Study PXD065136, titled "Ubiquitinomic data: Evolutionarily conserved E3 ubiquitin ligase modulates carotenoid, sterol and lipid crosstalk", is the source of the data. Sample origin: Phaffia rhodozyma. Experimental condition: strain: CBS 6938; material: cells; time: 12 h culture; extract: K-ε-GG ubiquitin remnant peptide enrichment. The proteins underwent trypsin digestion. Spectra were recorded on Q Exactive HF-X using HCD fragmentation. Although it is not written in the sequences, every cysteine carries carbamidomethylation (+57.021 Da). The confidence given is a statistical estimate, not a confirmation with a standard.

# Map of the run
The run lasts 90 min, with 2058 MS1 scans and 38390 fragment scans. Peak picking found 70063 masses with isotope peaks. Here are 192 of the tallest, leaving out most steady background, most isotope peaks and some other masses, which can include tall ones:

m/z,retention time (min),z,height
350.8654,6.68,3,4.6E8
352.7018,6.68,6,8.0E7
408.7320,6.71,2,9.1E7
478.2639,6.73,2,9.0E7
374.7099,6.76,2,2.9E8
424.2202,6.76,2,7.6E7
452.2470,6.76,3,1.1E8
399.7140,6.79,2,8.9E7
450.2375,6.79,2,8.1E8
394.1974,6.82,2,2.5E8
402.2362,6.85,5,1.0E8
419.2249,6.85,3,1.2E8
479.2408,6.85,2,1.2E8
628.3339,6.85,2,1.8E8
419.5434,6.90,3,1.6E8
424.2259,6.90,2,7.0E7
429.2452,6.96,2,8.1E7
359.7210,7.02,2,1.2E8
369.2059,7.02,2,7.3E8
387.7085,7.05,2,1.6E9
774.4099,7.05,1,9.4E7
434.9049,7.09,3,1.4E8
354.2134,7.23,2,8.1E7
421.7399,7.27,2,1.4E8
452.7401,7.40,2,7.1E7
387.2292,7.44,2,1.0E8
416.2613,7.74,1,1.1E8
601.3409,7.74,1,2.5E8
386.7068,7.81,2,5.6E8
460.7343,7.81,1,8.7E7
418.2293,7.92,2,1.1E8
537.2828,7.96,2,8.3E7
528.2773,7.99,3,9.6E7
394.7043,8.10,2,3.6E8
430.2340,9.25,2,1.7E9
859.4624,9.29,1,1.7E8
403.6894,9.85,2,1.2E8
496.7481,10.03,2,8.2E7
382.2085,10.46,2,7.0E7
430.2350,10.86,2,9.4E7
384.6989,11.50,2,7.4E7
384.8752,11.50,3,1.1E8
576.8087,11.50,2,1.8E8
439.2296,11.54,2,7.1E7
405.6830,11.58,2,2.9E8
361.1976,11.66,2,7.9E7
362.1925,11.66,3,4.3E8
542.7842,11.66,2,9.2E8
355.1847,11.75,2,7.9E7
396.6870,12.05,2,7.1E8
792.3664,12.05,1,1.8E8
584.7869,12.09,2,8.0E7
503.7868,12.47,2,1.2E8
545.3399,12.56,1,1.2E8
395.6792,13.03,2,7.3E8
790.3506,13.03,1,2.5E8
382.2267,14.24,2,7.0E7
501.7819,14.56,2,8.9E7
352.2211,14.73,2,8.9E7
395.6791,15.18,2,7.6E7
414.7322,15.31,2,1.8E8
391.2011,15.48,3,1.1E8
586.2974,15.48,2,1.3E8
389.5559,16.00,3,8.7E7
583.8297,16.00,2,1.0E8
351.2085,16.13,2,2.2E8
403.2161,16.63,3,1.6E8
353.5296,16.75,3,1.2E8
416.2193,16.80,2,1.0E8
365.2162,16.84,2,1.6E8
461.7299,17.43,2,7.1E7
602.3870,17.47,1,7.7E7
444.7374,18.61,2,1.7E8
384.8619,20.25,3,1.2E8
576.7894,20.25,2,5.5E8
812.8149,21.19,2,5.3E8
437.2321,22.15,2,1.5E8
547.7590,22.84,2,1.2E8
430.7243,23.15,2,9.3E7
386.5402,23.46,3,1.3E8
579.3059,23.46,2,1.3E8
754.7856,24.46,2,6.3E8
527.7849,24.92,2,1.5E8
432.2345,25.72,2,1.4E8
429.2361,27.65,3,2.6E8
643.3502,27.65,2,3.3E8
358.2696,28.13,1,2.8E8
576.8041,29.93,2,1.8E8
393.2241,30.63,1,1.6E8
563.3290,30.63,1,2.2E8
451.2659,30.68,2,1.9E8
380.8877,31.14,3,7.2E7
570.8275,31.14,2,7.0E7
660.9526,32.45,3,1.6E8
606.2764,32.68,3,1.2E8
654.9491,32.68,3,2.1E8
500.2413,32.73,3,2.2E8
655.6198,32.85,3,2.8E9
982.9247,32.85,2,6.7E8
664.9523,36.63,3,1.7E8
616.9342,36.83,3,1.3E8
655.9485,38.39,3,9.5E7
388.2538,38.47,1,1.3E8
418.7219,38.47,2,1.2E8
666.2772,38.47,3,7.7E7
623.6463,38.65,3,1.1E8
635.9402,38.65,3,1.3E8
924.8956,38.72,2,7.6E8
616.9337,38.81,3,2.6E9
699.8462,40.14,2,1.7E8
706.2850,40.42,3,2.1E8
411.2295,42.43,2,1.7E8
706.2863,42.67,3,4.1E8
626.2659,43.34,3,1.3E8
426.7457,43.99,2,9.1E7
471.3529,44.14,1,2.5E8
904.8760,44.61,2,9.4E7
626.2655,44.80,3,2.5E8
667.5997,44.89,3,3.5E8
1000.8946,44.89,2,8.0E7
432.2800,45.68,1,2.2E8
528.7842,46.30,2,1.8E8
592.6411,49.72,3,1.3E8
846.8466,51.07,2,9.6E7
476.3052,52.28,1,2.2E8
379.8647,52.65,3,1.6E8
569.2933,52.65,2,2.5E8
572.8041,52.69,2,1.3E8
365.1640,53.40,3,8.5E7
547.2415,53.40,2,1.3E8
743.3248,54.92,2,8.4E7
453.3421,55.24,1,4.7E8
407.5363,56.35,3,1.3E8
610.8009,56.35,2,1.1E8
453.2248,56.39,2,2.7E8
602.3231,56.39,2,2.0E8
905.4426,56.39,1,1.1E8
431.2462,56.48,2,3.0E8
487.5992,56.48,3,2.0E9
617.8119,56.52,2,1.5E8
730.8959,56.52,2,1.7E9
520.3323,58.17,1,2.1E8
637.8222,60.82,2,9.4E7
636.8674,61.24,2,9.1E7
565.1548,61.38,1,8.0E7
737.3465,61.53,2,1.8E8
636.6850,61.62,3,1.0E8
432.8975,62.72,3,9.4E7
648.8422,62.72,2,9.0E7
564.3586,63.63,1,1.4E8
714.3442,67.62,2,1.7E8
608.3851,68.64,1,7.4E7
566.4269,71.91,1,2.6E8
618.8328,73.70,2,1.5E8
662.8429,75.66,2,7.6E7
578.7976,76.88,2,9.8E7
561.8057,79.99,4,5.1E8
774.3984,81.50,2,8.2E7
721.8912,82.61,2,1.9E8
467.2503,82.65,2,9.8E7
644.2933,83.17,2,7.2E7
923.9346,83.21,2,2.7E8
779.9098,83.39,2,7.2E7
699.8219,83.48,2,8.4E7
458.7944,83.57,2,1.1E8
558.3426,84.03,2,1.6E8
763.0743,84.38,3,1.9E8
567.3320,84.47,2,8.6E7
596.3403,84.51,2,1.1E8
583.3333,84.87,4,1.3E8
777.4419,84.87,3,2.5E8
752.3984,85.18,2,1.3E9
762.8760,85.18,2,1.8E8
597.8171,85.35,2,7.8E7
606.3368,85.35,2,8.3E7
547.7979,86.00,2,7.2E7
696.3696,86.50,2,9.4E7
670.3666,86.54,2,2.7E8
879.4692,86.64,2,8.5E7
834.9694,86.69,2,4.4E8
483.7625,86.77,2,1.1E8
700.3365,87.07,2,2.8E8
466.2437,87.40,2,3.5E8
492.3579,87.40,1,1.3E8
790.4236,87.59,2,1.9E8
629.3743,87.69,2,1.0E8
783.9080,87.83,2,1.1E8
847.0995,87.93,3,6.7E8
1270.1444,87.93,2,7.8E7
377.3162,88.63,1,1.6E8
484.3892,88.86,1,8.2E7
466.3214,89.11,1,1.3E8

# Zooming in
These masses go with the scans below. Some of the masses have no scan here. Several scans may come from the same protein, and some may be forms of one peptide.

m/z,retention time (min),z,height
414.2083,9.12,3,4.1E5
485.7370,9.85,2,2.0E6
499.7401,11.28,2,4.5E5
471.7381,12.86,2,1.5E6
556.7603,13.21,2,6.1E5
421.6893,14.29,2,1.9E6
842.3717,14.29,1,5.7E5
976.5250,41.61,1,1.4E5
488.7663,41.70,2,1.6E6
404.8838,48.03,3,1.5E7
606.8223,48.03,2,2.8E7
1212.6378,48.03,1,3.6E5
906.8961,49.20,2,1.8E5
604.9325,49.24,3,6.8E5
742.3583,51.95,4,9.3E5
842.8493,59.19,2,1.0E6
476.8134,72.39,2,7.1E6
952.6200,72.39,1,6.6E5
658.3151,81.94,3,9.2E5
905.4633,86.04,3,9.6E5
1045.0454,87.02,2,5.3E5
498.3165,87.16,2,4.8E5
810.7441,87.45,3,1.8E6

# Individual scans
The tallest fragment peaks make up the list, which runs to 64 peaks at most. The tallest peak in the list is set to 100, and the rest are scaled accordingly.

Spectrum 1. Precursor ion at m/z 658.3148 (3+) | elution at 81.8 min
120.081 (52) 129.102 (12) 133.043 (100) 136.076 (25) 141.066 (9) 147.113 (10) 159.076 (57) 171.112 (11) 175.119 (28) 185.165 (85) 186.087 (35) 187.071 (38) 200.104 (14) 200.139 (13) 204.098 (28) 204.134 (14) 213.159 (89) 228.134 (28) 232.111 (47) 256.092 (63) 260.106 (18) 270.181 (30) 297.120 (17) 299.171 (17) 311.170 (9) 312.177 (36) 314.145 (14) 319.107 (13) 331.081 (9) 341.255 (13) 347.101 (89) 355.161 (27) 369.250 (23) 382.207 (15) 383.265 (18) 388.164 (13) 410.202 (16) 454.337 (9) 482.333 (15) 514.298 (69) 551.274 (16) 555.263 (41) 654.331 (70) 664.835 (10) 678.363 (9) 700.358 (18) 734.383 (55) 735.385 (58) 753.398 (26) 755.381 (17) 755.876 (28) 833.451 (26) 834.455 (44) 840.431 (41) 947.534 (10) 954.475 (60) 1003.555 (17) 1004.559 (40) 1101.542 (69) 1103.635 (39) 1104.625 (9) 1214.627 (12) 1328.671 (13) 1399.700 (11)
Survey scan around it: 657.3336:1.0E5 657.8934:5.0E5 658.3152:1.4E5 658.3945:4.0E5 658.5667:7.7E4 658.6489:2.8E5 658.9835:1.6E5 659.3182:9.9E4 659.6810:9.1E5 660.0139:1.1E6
Fragment annotation: imm. C(cam) at 133.043; b3 at 347.101; y5 at 654.331; y9 at 1101.542; y8 at 954.475; y6-H2O at 735.385; a2 at 159.076; imm. F at 120.081; int. CV-CO at 232.111; y7 at 840.431; y4 at 555.263; b2 at 187.071; y2 at 312.177; int. AN at 186.087; int. VQ at 228.134; y13-NH3^2+ at 755.876; y1 at 175.119; y6 at 753.398; y12^2+ at 700.358; int. CV at 260.106; int. VQA at 299.171; y13-H2O^2+ at 755.381; y9^2+ at 551.274; int. QA at 200.104; int. QAN at 314.145; int. VQ-CO at 200.139; a3 at 319.107; int. CVQ at 388.164; y11 at 1328.671; y10 at 1214.627; y12 at 1399.700; y11^2+ at 664.835
Best match: DACVQANIFNSVVNEHR
Estimated confidence: 99%
Protein: alcohol dehydrogenase (ADH, A0A1C9UKX6, Phaffia rhodozyma)
Apparently also in the isolation window: LVVGLVGYPNVGK (2+), giving y1 at 147.113; y2 at 204.134; b2 at 213.159; b4 at 369.250; b5 at 482.333; y5 at 514.298; y7 at 734.383; y8 at 833.451; y10 at 1003.555

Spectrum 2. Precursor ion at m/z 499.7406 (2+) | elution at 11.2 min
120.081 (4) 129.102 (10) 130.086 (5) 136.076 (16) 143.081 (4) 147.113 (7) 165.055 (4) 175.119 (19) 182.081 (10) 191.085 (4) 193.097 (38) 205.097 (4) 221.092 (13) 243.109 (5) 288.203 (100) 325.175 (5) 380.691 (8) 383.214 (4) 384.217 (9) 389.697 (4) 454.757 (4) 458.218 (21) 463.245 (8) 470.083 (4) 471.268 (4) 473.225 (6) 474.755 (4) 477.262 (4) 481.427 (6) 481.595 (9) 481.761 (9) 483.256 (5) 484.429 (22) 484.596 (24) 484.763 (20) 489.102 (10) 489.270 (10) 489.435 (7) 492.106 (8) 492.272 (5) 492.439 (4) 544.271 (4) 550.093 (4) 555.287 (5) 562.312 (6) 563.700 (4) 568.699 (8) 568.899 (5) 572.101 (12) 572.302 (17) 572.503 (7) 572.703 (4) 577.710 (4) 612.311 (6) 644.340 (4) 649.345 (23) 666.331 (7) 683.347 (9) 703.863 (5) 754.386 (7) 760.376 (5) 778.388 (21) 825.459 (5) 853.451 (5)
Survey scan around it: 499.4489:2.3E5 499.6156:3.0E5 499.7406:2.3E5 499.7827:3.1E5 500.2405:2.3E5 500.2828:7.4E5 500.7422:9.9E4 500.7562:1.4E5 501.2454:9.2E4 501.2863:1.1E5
Fragment annotation: a2 at 193.097; y5 at 649.345; y6 at 778.388; y1 at 175.119; imm. Y at 136.076; b2 at 221.092; y6-H2O^2+ at 380.691; y3 at 463.245; y4 at 562.312; y5^2+ at 325.175; y6-H2O at 760.376; y6^2+ at 389.697
Best match: GYESVCKR
Estimated confidence: 99%
Protein: alcohol dehydrogenase (ADH, A0A1C9UKX6, Phaffia rhodozyma)

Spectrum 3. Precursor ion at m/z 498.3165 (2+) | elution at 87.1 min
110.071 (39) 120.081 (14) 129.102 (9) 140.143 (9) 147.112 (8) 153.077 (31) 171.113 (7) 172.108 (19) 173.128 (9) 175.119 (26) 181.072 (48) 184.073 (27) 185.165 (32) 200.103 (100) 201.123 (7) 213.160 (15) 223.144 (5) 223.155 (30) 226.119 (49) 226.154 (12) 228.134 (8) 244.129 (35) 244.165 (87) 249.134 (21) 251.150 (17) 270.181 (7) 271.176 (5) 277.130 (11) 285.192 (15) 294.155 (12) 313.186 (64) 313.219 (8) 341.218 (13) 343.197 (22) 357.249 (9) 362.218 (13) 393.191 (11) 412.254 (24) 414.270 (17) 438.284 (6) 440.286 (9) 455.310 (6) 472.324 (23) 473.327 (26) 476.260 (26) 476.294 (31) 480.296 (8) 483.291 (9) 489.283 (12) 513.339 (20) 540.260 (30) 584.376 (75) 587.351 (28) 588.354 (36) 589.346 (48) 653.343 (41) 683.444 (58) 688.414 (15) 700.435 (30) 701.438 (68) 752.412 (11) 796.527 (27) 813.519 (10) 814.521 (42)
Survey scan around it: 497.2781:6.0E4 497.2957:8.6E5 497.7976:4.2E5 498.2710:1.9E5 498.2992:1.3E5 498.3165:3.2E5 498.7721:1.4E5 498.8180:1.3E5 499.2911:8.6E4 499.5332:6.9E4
Fragment annotation: b2 at 200.103; y2 at 244.165; y6 at 584.376; b3 at 313.186; y7 at 683.444; y8 at 796.527; b4 at 412.254; y5 at 513.339; a2 at 172.108; y4 at 414.270; a3 at 285.192; int. AVGL at 341.218; y2-H2O at 226.154; y1-H2O at 129.102; y3 at 357.249; b5 at 483.291; y1 at 147.112; int. AVG at 228.134; int. VAV at 270.181
Best match: (carb)-GVLVAVGLPK
Estimated confidence: 85%
Protein: alcohol dehydrogenase (ADH, A0A1C9UKX6, Phaffia rhodozyma)

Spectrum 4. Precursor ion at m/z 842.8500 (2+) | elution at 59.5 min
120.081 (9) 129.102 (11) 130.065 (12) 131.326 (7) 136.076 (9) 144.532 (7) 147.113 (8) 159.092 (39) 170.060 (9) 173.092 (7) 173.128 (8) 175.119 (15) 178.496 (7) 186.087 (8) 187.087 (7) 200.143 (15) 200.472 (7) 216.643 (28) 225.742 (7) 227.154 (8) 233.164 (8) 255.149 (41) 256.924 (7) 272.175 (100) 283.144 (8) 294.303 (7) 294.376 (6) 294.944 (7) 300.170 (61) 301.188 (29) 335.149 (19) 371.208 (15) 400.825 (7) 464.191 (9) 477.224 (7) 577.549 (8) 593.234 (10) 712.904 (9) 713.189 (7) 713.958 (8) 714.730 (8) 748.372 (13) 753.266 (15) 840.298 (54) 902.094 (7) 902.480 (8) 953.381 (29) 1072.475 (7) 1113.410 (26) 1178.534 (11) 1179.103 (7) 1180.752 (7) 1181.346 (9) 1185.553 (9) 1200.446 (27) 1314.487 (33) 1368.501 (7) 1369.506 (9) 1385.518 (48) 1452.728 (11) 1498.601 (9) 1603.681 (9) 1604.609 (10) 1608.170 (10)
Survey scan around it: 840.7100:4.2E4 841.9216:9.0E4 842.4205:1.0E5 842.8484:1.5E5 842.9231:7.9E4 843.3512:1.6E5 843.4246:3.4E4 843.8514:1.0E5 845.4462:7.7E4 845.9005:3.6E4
Fragment annotation: a2 at 272.175; b2 at 300.170; y6 at 840.298; y11 at 1385.518; imm. W at 159.092; y10 at 1314.487; y7 at 953.381; y9 at 1200.446; y8 at 1113.410; y2 at 335.149; b3 at 371.208; y5 at 753.266; y1 at 175.119; y4 at 593.234; y12 at 1498.601; y3 at 464.191; y11-NH3 M+1 at 1369.506; int. AN at 186.087; y11-NH3 at 1368.501
Best match: WLANSCLSCEECR
Estimated confidence: 99%
Protein: alcohol dehydrogenase (ADH, A0A1C9UKX6, Phaffia rhodozyma)

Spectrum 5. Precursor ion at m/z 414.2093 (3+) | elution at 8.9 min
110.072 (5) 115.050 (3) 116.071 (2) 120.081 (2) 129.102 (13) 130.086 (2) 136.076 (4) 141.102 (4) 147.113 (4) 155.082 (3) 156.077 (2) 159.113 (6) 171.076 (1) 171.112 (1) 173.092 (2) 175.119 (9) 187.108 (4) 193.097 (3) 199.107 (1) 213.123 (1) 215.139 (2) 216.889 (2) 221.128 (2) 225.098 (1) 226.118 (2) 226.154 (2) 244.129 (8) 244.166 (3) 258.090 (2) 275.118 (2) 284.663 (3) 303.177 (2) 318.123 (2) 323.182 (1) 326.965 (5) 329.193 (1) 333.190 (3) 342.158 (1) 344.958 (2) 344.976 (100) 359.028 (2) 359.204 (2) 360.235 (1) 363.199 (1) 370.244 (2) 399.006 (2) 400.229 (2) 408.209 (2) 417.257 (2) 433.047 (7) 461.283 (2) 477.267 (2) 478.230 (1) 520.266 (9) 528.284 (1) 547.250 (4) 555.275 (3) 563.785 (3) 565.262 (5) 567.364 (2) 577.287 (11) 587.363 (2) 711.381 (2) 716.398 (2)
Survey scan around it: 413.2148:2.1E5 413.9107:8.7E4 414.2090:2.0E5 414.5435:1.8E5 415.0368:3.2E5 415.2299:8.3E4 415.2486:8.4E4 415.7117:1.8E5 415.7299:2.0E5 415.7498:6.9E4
Fragment annotation: y3 at 577.287; y1 at 175.119; b5 at 565.262; b5-H2O at 547.250; imm. Y at 136.076; y2 at 417.257; prec-H2O^3+ at 408.209; y2-NH3 at 400.229; b4 at 478.230
Best match: KGYESVCK(gg)R
Estimated confidence: 90%
Protein: alcohol dehydrogenase (ADH, A0A1C9UKX6, Phaffia rhodozyma)

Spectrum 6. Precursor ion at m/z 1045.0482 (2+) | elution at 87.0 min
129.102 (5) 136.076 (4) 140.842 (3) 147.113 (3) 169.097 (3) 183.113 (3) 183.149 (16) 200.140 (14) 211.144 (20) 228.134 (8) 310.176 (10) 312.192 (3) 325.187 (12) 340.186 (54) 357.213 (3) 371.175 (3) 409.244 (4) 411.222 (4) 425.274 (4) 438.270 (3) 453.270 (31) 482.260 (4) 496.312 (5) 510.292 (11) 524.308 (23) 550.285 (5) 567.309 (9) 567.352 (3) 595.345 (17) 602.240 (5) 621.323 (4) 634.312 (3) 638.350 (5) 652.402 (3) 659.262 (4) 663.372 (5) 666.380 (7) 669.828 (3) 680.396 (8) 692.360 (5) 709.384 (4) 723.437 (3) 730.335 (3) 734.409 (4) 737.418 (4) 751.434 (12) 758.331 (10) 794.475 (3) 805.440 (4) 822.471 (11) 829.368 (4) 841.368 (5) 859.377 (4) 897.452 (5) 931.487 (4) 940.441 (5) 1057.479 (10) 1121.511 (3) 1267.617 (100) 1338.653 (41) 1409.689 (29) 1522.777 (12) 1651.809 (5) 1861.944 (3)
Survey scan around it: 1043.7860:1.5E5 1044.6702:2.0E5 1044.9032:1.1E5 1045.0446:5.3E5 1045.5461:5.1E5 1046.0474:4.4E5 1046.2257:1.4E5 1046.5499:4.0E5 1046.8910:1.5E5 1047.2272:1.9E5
Fragment annotation: y11 at 1267.617; int. PLE at 340.186; y12 at 1338.653; int. LPLE at 453.270; y13 at 1409.689; int. PLELA at 524.308; int. LP at 211.144; int. PLELAA at 595.345; int. LP-CO at 183.149; a2 at 200.140; y14 at 1522.777; b3 at 325.187; b7 at 751.434; y4 at 510.292; b8 at 822.471; y9 at 1057.479; y2 at 310.176; b5 at 567.309; b2 at 228.134; b6 at 680.396; y6 at 666.380; y1-H2O at 129.102; y15 at 1651.809; b5-NH3 at 550.285; int. PICCA at 602.240; b6-NH3 at 663.372; y8 at 897.452; y17^2+ at 931.487; b8-NH3 at 805.440; y7 at 737.418; b7-NH3 at 734.409; y3 at 409.244; imm. Y at 136.076; int. PICCAG at 659.262; y11^2+ at 634.312; a7 at 723.437; b4 at 438.270; a6 at 652.402; int. AP at 169.097; int. PIC at 371.175; int. GVTV at 357.213; a8 at 794.475; y17 at 1861.944; y1 at 147.113; y12^2+ at 669.828
Best match: NLPLELAAPICCAGVTVYK
Estimated confidence: 99%
Protein: alcohol dehydrogenase (ADH, A0A1C9UKX6, Phaffia rhodozyma)

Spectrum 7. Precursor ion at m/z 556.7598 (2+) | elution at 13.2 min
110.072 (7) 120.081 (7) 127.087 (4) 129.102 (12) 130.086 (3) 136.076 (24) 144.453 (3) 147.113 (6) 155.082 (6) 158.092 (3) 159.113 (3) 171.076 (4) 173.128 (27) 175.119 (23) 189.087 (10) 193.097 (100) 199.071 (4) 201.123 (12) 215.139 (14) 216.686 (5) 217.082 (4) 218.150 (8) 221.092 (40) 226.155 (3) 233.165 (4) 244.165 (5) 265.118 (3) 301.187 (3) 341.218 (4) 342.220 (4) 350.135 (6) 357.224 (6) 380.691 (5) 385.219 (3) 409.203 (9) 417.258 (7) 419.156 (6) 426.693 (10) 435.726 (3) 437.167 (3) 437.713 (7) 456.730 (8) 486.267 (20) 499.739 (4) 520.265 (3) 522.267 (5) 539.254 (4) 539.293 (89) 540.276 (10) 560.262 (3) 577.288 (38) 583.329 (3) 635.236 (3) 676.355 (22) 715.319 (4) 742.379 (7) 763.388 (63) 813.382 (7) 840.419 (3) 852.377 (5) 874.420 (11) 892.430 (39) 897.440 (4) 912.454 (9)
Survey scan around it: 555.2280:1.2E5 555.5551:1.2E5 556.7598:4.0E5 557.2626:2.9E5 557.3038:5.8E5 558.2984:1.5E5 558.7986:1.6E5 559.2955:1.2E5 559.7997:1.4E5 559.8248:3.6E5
Compared with scan 2, this peptide measures about 114.04 Da heavier. Recurring here: scan 2's b2 and y1. Moved by the same mass: that scan's y3 to 577.288, y4 to 676.355, y5 to 763.388, y6 to 892.430.
Fragment annotation: a2 at 193.097; y5 at 763.388; b2 at 221.092; y6 at 892.430; y3 at 577.288; imm. Y at 136.076; y1 at 175.119; y4 at 676.355; y6-H2O at 874.420; int. ES-CO at 189.087; y6-H2O^2+ at 437.713; y2 at 417.258; b4-H2O at 419.156; b3 at 350.135; int. ES-H2O at 199.071; int. ES at 217.082; b4 at 437.167; y1-NH3 at 158.092; y3-NH3 at 560.262
Best match: GYESVCK(gg)R
Estimated confidence: 99%
Protein: alcohol dehydrogenase (ADH, A0A1C9UKX6, Phaffia rhodozyma)

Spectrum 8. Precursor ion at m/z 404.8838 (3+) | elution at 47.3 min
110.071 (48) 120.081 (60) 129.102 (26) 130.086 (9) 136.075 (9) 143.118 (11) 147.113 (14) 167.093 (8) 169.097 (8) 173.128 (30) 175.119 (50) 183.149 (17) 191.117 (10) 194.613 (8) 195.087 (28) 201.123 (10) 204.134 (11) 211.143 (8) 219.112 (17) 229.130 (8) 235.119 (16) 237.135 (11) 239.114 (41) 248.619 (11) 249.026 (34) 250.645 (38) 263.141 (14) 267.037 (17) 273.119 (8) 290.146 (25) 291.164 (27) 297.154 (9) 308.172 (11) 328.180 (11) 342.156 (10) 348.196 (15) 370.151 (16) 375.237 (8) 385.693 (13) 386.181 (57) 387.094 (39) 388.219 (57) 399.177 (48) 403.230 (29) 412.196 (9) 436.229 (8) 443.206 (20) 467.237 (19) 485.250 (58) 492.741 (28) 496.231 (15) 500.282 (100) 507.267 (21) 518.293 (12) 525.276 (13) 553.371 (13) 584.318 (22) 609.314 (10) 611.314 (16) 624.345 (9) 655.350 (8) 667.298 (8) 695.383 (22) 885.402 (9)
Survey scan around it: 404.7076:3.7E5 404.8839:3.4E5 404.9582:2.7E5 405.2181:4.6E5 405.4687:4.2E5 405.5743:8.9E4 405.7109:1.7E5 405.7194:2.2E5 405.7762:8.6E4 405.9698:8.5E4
Fragment annotation: y4 at 500.282; imm. F at 120.081; b4 at 485.250; b3 at 386.181; y1 at 175.119; imm. H at 110.071; b2 at 239.114; y4^2+ at 250.645; y3 at 403.230; y2 at 290.146; b5 at 584.318; b4-H2O at 467.237; int. PI-CO at 183.149; y5-H2O at 611.314; int. PI at 211.143; y2-NH3 at 273.119
Best match: THFVVEPIDR
Estimated confidence: 99%
Protein: alcohol dehydrogenase (ADH, A0A1C9UKX6, Phaffia rhodozyma)

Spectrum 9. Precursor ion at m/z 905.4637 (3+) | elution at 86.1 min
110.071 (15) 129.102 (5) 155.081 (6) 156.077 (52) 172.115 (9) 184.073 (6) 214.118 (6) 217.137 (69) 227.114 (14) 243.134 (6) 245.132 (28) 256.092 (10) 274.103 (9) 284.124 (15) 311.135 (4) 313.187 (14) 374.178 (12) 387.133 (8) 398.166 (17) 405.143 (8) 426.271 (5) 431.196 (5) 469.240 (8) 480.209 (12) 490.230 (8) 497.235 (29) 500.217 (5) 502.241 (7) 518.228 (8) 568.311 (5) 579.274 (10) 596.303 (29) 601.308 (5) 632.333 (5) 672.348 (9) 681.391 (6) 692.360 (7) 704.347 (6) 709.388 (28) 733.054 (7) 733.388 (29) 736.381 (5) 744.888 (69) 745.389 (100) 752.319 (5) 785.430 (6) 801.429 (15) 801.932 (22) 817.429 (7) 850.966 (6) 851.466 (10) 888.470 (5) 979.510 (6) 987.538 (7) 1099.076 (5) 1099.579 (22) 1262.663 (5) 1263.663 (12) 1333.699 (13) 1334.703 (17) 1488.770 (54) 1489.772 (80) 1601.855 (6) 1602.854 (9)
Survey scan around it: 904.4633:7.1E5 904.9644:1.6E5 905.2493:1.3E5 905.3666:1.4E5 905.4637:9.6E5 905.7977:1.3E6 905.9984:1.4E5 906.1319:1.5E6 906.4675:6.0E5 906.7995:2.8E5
Fragment annotation: y16^2+ M+1 at 745.389; y16 M+1 at 1489.772; a2 at 217.137; y16^2+ at 744.888; y16 at 1488.770; y1 at 156.077; int. PGENVV at 596.303; int. PGENV at 497.235; b2 at 245.132; y17^2+ M+1 at 801.932; int. PGEN at 398.166; y14 at 1334.703; y17^2+ at 801.429; imm. H at 110.071; int. PGE at 284.124; y2 at 227.114; int. NVV at 313.187; y13 at 1263.663; b3 at 374.178; y18^2+ M+1 at 851.466; int. EGS-H2O at 256.092; y6 at 672.348; y17 M+1 at 1602.854; int. EGS at 274.103; b5 at 518.228; a5 at 490.230; y4 at 502.241; y9 at 979.510; int. IE at 243.134; y17 at 1601.855; y18^2+ at 850.966; int. NV at 214.118; y7 at 785.430; int. PG at 155.081; y23^2+ at 1099.076; b4 at 431.196; y13^2+ at 632.333; b5-H2O at 500.217; int. NVVI at 426.271; y5 at 601.308; y16-NH3^2+ at 736.381
Best match: MIEGSPGENVVIPGAGGGLGHLAVQFAH
Estimated confidence: 99%
Protein: alcohol dehydrogenase (ADH, A0A1C9UKX6, Phaffia rhodozyma)

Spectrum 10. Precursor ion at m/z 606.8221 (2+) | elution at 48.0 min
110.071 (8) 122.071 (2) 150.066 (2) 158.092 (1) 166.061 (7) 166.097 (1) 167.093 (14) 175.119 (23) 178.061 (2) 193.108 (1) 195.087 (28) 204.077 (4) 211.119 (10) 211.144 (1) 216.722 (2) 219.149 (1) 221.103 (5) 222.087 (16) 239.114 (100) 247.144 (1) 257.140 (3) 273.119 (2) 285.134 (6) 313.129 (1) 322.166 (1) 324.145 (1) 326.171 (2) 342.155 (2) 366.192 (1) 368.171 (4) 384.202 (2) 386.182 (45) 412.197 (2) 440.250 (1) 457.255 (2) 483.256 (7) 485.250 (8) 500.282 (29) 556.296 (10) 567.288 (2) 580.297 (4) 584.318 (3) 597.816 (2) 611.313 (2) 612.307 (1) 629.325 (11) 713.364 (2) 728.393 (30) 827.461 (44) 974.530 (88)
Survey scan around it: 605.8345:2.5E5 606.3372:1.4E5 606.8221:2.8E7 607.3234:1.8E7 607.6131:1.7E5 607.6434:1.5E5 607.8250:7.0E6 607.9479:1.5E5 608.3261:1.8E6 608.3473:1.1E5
The same neutral mass as scan 8, in a different charge state. The peaks in common include that scan's b2, b3, b4, b5, y1 and y4.
Fragment annotation: b2 at 239.114; y8 at 974.530; b3 at 386.182; y7 at 827.461; y6 at 728.393; y4 at 500.282; y1 at 175.119; y5 at 629.325; a2 at 211.119; y9^2+ at 556.296; b4 at 485.250; imm. H at 110.071; y4-NH3 at 483.256; int. HF at 285.134; b2-H2O at 221.103; b3-H2O at 368.171; int. HF-CO at 257.140; b5 at 584.318; int. HFV at 384.202; a4 at 457.255; y2-NH3 at 273.119; prec-H2O^2+ at 597.816; b6 at 713.364; int. VEP at 326.171; y5-H2O at 611.313; int. FV at 247.144; y1-NH3 at 158.092; int. PI at 211.144; int. FV-CO at 219.149
Best match: THFVVEPIDR
Estimated confidence: 99%
Protein: alcohol dehydrogenase (ADH, A0A1C9UKX6, Phaffia rhodozyma)

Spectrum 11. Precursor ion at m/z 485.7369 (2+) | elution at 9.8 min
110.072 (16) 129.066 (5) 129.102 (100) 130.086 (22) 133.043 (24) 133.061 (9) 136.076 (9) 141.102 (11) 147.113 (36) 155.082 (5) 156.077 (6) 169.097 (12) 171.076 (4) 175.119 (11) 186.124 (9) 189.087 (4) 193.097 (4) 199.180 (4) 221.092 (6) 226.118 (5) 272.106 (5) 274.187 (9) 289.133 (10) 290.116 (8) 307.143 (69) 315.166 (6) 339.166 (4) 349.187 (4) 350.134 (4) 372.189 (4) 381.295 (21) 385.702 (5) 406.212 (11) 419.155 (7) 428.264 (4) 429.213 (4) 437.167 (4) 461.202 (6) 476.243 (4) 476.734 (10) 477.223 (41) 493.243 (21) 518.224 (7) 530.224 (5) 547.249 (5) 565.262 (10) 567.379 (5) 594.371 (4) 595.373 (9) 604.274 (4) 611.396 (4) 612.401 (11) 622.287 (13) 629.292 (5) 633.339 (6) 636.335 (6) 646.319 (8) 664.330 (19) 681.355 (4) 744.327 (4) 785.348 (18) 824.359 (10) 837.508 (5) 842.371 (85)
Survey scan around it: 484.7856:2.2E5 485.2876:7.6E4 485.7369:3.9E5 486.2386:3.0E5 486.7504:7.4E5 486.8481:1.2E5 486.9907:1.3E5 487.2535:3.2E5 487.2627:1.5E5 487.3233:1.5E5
Compared with scan 5, this peptide measures about 270.15 Da lighter. The peaks in common include scan 5's b5. Moved by the same mass: scan 5's y2 to 147.113 (y1 here), y3 to 307.143 (y2 here).
Fragment annotation: y1-H2O at 129.102; y7 at 842.371; y2 at 307.143; prec-NH3^2+ at 477.223; y1 at 147.113; imm. C(cam) at 133.043; y1-NH3 at 130.086; y4 at 493.243; b6 at 664.330; y6 at 785.348; y5 at 622.287; b2-NH3 at 169.097; y3 at 406.212; b7 at 824.359; y2-H2O at 289.133; b5 at 565.262; prec-H2O^2+ at 476.734; imm. Y at 136.076; b2 at 186.124; b6-H2O at 646.319; y2-NH3 at 290.116; b4-NH3 at 461.202; a6 at 636.335; int. GY at 221.092; b5-H2O at 547.249; b3 at 349.187; int. GYE at 350.134; int. GY-CO at 193.097; y5-H2O at 604.274; int. GYES at 437.167
Best match: KGYESVCK
Estimated confidence: 99%
Protein: alcohol dehydrogenase (ADH, A0A1C9UKX6, Phaffia rhodozyma)

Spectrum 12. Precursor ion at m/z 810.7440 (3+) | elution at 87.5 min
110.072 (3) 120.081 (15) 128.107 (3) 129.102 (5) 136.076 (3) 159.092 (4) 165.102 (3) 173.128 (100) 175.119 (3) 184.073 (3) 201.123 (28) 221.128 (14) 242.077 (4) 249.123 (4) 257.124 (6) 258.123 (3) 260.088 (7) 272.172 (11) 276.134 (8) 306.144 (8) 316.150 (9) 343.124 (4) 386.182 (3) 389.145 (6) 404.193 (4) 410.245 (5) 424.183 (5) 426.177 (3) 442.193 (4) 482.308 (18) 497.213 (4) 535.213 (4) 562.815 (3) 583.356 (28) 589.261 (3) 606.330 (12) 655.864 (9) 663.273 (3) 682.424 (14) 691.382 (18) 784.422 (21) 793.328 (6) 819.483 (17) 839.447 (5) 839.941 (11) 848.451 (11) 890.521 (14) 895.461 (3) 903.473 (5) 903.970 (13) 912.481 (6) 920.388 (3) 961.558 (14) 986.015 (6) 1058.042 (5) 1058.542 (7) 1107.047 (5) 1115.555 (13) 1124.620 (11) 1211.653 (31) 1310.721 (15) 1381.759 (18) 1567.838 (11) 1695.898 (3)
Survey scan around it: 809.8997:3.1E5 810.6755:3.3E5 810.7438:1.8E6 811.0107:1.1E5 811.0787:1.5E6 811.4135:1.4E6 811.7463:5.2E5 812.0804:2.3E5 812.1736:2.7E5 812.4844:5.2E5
Fragment annotation: a2 at 173.128; y11 at 1211.653; y5 at 583.356; b2 at 201.123; y14^2+ at 784.422; y13^2+ at 691.382; y4 at 482.308; y13 at 1381.759; y7 at 819.483; y12 at 1310.721; imm. F at 120.081; y8 at 890.521; y6 at 682.424; y9 at 961.558; y20^2+ at 1115.555; y16-NH3^2+ at 903.970; y11^2+ at 606.330; y15^2+ at 848.451; y14 at 1567.838; y2 at 272.172; y15-NH3^2+ at 839.941; y10 at 1124.620; y12^2+ at 655.864; b3 at 316.150; int. YAA at 306.144; int. FQ at 276.134; y19^2+ M+1 at 1058.542; int. DGS at 260.088; y16^2+ at 912.481; y17^2+ at 986.015; int. QQ at 257.124; y15-H2O^2+ at 839.447; y16-H2O^2+ at 903.473; y7^2+ at 410.245; y19^2+ at 1058.042; y20-NH3^2+ at 1107.047; imm. W at 159.092; b5-H2O at 442.193; int. FQQ at 404.193; int. DGS-H2O at 242.077; imm. Y at 136.076; imm. H at 110.072; int. WA at 258.123; y1 at 175.119; int. QWA at 386.182; y10^2+ at 562.815; y15 at 1695.898; b6-H2O at 589.261
Best match: TVDGSFQQWAVSYAAHVTPIPR
Estimated confidence: 99%
Protein: alcohol dehydrogenase (ADH, A0A1C9UKX6, Phaffia rhodozyma)

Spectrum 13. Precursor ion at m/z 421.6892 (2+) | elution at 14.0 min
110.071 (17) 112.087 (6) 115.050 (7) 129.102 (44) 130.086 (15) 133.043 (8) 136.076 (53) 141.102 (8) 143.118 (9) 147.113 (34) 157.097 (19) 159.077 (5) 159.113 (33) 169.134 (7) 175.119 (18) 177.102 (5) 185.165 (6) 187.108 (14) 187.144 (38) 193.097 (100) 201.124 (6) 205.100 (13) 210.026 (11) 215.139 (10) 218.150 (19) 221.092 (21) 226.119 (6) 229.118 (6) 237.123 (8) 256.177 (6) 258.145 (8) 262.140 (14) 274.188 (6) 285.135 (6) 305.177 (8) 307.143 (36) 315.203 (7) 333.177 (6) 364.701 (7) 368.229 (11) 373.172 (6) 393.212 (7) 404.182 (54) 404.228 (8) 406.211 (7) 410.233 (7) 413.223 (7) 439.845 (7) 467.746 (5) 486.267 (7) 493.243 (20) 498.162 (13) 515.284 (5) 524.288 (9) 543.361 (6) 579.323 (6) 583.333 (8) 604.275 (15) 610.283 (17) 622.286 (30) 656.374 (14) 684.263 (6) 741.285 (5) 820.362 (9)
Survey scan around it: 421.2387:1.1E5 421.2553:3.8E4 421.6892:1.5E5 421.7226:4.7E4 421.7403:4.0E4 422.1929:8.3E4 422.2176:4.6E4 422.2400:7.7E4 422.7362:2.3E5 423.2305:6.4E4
Against scan 11, this peptide measures about 128.10 Da lighter. Recurring here: that scan's y1, y2, y3, y4 and y5. Shifted by that mass: that scan's b3 to 221.092 (b2 here).
Fragment annotation: a2 at 193.097; imm. Y at 136.076; y1-H2O at 129.102; y2 at 307.143; y1 at 147.113; y5 at 622.286; b2 at 221.092; y4 at 493.243; y1-NH3 at 130.086; y5-H2O at 604.275; imm. C(cam) at 133.043; y3 at 406.211
Best match: GYESVCK
Estimated confidence: 90%
Protein: alcohol dehydrogenase (ADH, A0A1C9UKX6, Phaffia rhodozyma)
Apparently also in the isolation window: SVAVGNPAK (2+), giving b2 at 187.108; y2 at 218.150; b3 at 258.145; y3 at 315.203; y5 at 486.267; y7 at 656.374

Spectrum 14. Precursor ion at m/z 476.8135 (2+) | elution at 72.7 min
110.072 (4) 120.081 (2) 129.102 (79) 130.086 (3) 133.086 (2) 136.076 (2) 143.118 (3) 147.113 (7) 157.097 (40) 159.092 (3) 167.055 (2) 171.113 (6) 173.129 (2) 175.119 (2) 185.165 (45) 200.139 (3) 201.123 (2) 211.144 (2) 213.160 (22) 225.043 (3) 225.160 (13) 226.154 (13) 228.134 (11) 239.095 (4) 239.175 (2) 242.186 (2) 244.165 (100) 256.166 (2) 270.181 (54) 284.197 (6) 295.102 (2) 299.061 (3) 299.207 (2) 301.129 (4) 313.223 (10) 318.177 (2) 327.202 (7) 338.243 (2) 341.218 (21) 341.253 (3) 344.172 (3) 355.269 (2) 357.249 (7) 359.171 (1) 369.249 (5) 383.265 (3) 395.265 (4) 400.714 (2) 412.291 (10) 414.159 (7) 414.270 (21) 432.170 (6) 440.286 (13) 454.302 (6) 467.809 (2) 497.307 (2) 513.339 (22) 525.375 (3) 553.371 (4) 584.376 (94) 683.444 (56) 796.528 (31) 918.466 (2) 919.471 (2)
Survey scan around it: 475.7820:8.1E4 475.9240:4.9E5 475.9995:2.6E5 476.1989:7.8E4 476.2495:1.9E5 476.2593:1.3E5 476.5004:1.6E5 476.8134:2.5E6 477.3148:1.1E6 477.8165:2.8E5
Compared with scan 3, this peptide measures about 43.01 Da lighter. The peaks in common include that scan's y1, y2, y3, y4, y5, y6, y7 and y8. Shifted by that mass: that scan's b2 to 157.097, b3 to 270.181, b4 to 369.249, b5 to 440.286.
Fragment annotation: y2 at 244.165; y6 at 584.376; a2 at 129.102; y7 at 683.444; b3 at 270.181; int. VL-CO at 185.165; b2 at 157.097; y8 at 796.528; int. VL at 213.160; y5 at 513.339; int. AVGL at 341.218; y4 at 414.270; b5 at 440.286; y2-H2O at 226.154; int. AVG at 228.134; a5 at 412.291; y1 at 147.113; y3 at 357.249; int. VAVG at 327.202; int. LVA at 284.197; int. VA at 171.113; b4 at 369.249; a4 at 341.253; int. VA-CO at 143.118; int. VLVA at 383.265; y1-NH3 at 130.086; prec-H2O^2+ at 467.809; int. LP at 211.144; a3 at 242.186
Best match: GVLVAVGLPK
Estimated confidence: 99%
Protein: alcohol dehydrogenase (ADH, A0A1C9UKX6, Phaffia rhodozyma)

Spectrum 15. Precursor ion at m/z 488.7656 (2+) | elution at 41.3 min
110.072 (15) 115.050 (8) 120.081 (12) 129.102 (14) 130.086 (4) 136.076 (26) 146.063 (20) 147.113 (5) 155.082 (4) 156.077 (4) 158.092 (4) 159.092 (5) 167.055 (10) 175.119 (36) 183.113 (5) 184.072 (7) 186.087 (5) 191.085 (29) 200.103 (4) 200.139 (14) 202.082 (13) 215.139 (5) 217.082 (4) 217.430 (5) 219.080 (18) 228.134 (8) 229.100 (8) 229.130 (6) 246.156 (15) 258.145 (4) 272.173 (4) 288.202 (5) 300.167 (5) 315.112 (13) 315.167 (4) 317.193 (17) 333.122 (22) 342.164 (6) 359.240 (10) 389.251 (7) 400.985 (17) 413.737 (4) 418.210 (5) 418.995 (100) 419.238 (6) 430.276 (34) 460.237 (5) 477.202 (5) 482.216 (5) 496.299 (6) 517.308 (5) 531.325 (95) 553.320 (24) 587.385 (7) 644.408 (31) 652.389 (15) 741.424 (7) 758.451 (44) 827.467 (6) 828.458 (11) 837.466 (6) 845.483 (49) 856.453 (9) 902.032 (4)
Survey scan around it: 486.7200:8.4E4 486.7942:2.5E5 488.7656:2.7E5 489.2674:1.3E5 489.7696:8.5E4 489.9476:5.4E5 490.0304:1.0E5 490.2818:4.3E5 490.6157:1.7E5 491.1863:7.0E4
Fragment annotation: y5 at 531.325; y8 at 845.483; y7 at 758.451; y1 at 175.119; y4 at 430.276; y6 at 644.408; a2 at 191.085; b3 at 333.122; b2 at 219.080; y3 at 317.193; y2 at 246.156; int. NL-CO at 200.139; int. SN at 202.082; b3-H2O at 315.112; y8-NH3 at 828.458; int. NL at 228.134; y7-NH3 at 741.424; int. SN-H2O at 184.072; y8-H2O at 827.467; y2-NH3 at 229.130; y3-NH3 at 300.167; int. LT at 215.139; y1-NH3 at 158.092; int. SNL at 315.167
Best match: MSNLTLAAR
Estimated confidence: 99%
Protein: alcohol dehydrogenase (ADH, A0A1C9UKX6, Phaffia rhodozyma)

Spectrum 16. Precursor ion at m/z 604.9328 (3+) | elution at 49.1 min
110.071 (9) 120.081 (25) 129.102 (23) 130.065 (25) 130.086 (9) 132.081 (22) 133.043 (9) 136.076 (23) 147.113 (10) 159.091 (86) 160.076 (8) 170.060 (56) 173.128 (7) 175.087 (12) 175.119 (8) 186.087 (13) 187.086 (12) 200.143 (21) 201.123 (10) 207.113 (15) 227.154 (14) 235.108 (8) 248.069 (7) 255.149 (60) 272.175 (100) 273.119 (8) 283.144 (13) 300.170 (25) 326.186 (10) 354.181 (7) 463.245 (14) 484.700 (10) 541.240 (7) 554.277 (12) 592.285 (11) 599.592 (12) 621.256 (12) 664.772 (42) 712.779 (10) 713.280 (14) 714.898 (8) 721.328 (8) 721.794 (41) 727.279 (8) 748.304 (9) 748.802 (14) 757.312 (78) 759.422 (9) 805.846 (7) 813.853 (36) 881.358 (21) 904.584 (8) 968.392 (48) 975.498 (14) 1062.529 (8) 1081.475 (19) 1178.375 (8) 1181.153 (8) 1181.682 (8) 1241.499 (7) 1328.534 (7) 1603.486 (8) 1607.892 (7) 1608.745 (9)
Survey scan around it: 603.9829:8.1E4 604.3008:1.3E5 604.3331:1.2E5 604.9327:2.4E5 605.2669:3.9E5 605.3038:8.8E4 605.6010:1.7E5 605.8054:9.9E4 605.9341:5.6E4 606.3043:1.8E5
Compared with scan 4, this peptide measures about 128.09 Da heavier. The peaks in common include that scan's b2. Shifted by that mass: scan 4's y2 to 463.245 (y3 here), y3 to 592.285 (y4 here), y4 to 721.328 (y5 here), y5 to 881.358 (y6 here), y6 to 968.392 (y7 here).
Fragment annotation: a2 at 272.175; imm. W at 159.091; y12^2+ at 757.312; y7 at 968.392; y10^2+ at 664.772; y11^2+ at 721.794; y13^2+ at 813.853; b2 at 300.170; y1-H2O at 129.102; y6 at 881.358; y8 at 1081.475; y3 at 463.245; y11-NH3^2+ at 713.280; y12-NH3^2+ at 748.802; int. AN at 186.087; y9^2+ at 621.256; b5-H2O at 554.277; y4 at 592.285; int. LS at 201.123; y1 at 147.113; y7^2+ at 484.700; y12-H2O^2+ at 748.304; imm. C(cam) at 133.043; y1-NH3 at 130.086; y5 at 721.328; int. ANS at 273.119; y9 at 1241.499; y10 at 1328.534; int. SC at 248.069; y8^2+ at 541.240; int. LS-CO at 173.128
Best match: WLANSCLSCEECRK
Estimated confidence: 99%
Protein: alcohol dehydrogenase (ADH, A0A1C9UKX6, Phaffia rhodozyma)

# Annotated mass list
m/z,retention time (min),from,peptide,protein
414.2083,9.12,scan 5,KGYESVCK(gg)R,ADH
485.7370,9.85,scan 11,KGYESVCK,ADH
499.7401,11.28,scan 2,GYESVCKR,ADH
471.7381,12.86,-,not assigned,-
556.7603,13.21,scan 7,GYESVCK(gg)R,ADH
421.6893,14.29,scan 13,GYESVCK,ADH
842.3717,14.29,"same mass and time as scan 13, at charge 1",GYESVCK,ADH
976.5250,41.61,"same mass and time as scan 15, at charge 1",MSNLTLAAR,ADH
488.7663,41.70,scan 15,MSNLTLAAR,ADH
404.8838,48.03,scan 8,THFVVEPIDR,ADH
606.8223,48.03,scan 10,THFVVEPIDR,ADH
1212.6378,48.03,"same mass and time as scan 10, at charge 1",THFVVEPIDR,ADH
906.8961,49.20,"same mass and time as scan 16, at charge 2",WLANSCLSCEECRK,ADH
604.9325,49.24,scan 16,WLANSCLSCEECRK,ADH
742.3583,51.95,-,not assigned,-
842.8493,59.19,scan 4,WLANSCLSCEECR,ADH
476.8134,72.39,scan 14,GVLVAVGLPK,ADH
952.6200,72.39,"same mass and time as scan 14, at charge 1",GVLVAVGLPK,ADH
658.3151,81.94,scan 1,DACVQANIFNSVVNEHR,ADH
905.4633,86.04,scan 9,MIEGSPGENVVIPGAGGGLGHLAVQFAH,ADH
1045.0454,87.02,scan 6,NLPLELAAPICCAGVTVYK,ADH
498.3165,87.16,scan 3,(carb)-GVLVAVGLPK,ADH
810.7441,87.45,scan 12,TVDGSFQQWAVSYAAHVTPIPR,ADH

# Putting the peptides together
- Scans 1, 2, 3, 4, 5, 6, 7, 8, 9, 10, 11, 12, 13, 14, 15 and 16: 13 peptides of alcohol dehydrogenase (ADH, A0A1C9UKX6, Phaffia rhodozyma). These scans cover residues 162-183, 190-230, 234-261, 332-358, 384-393 and 401-409 of its 415 residues.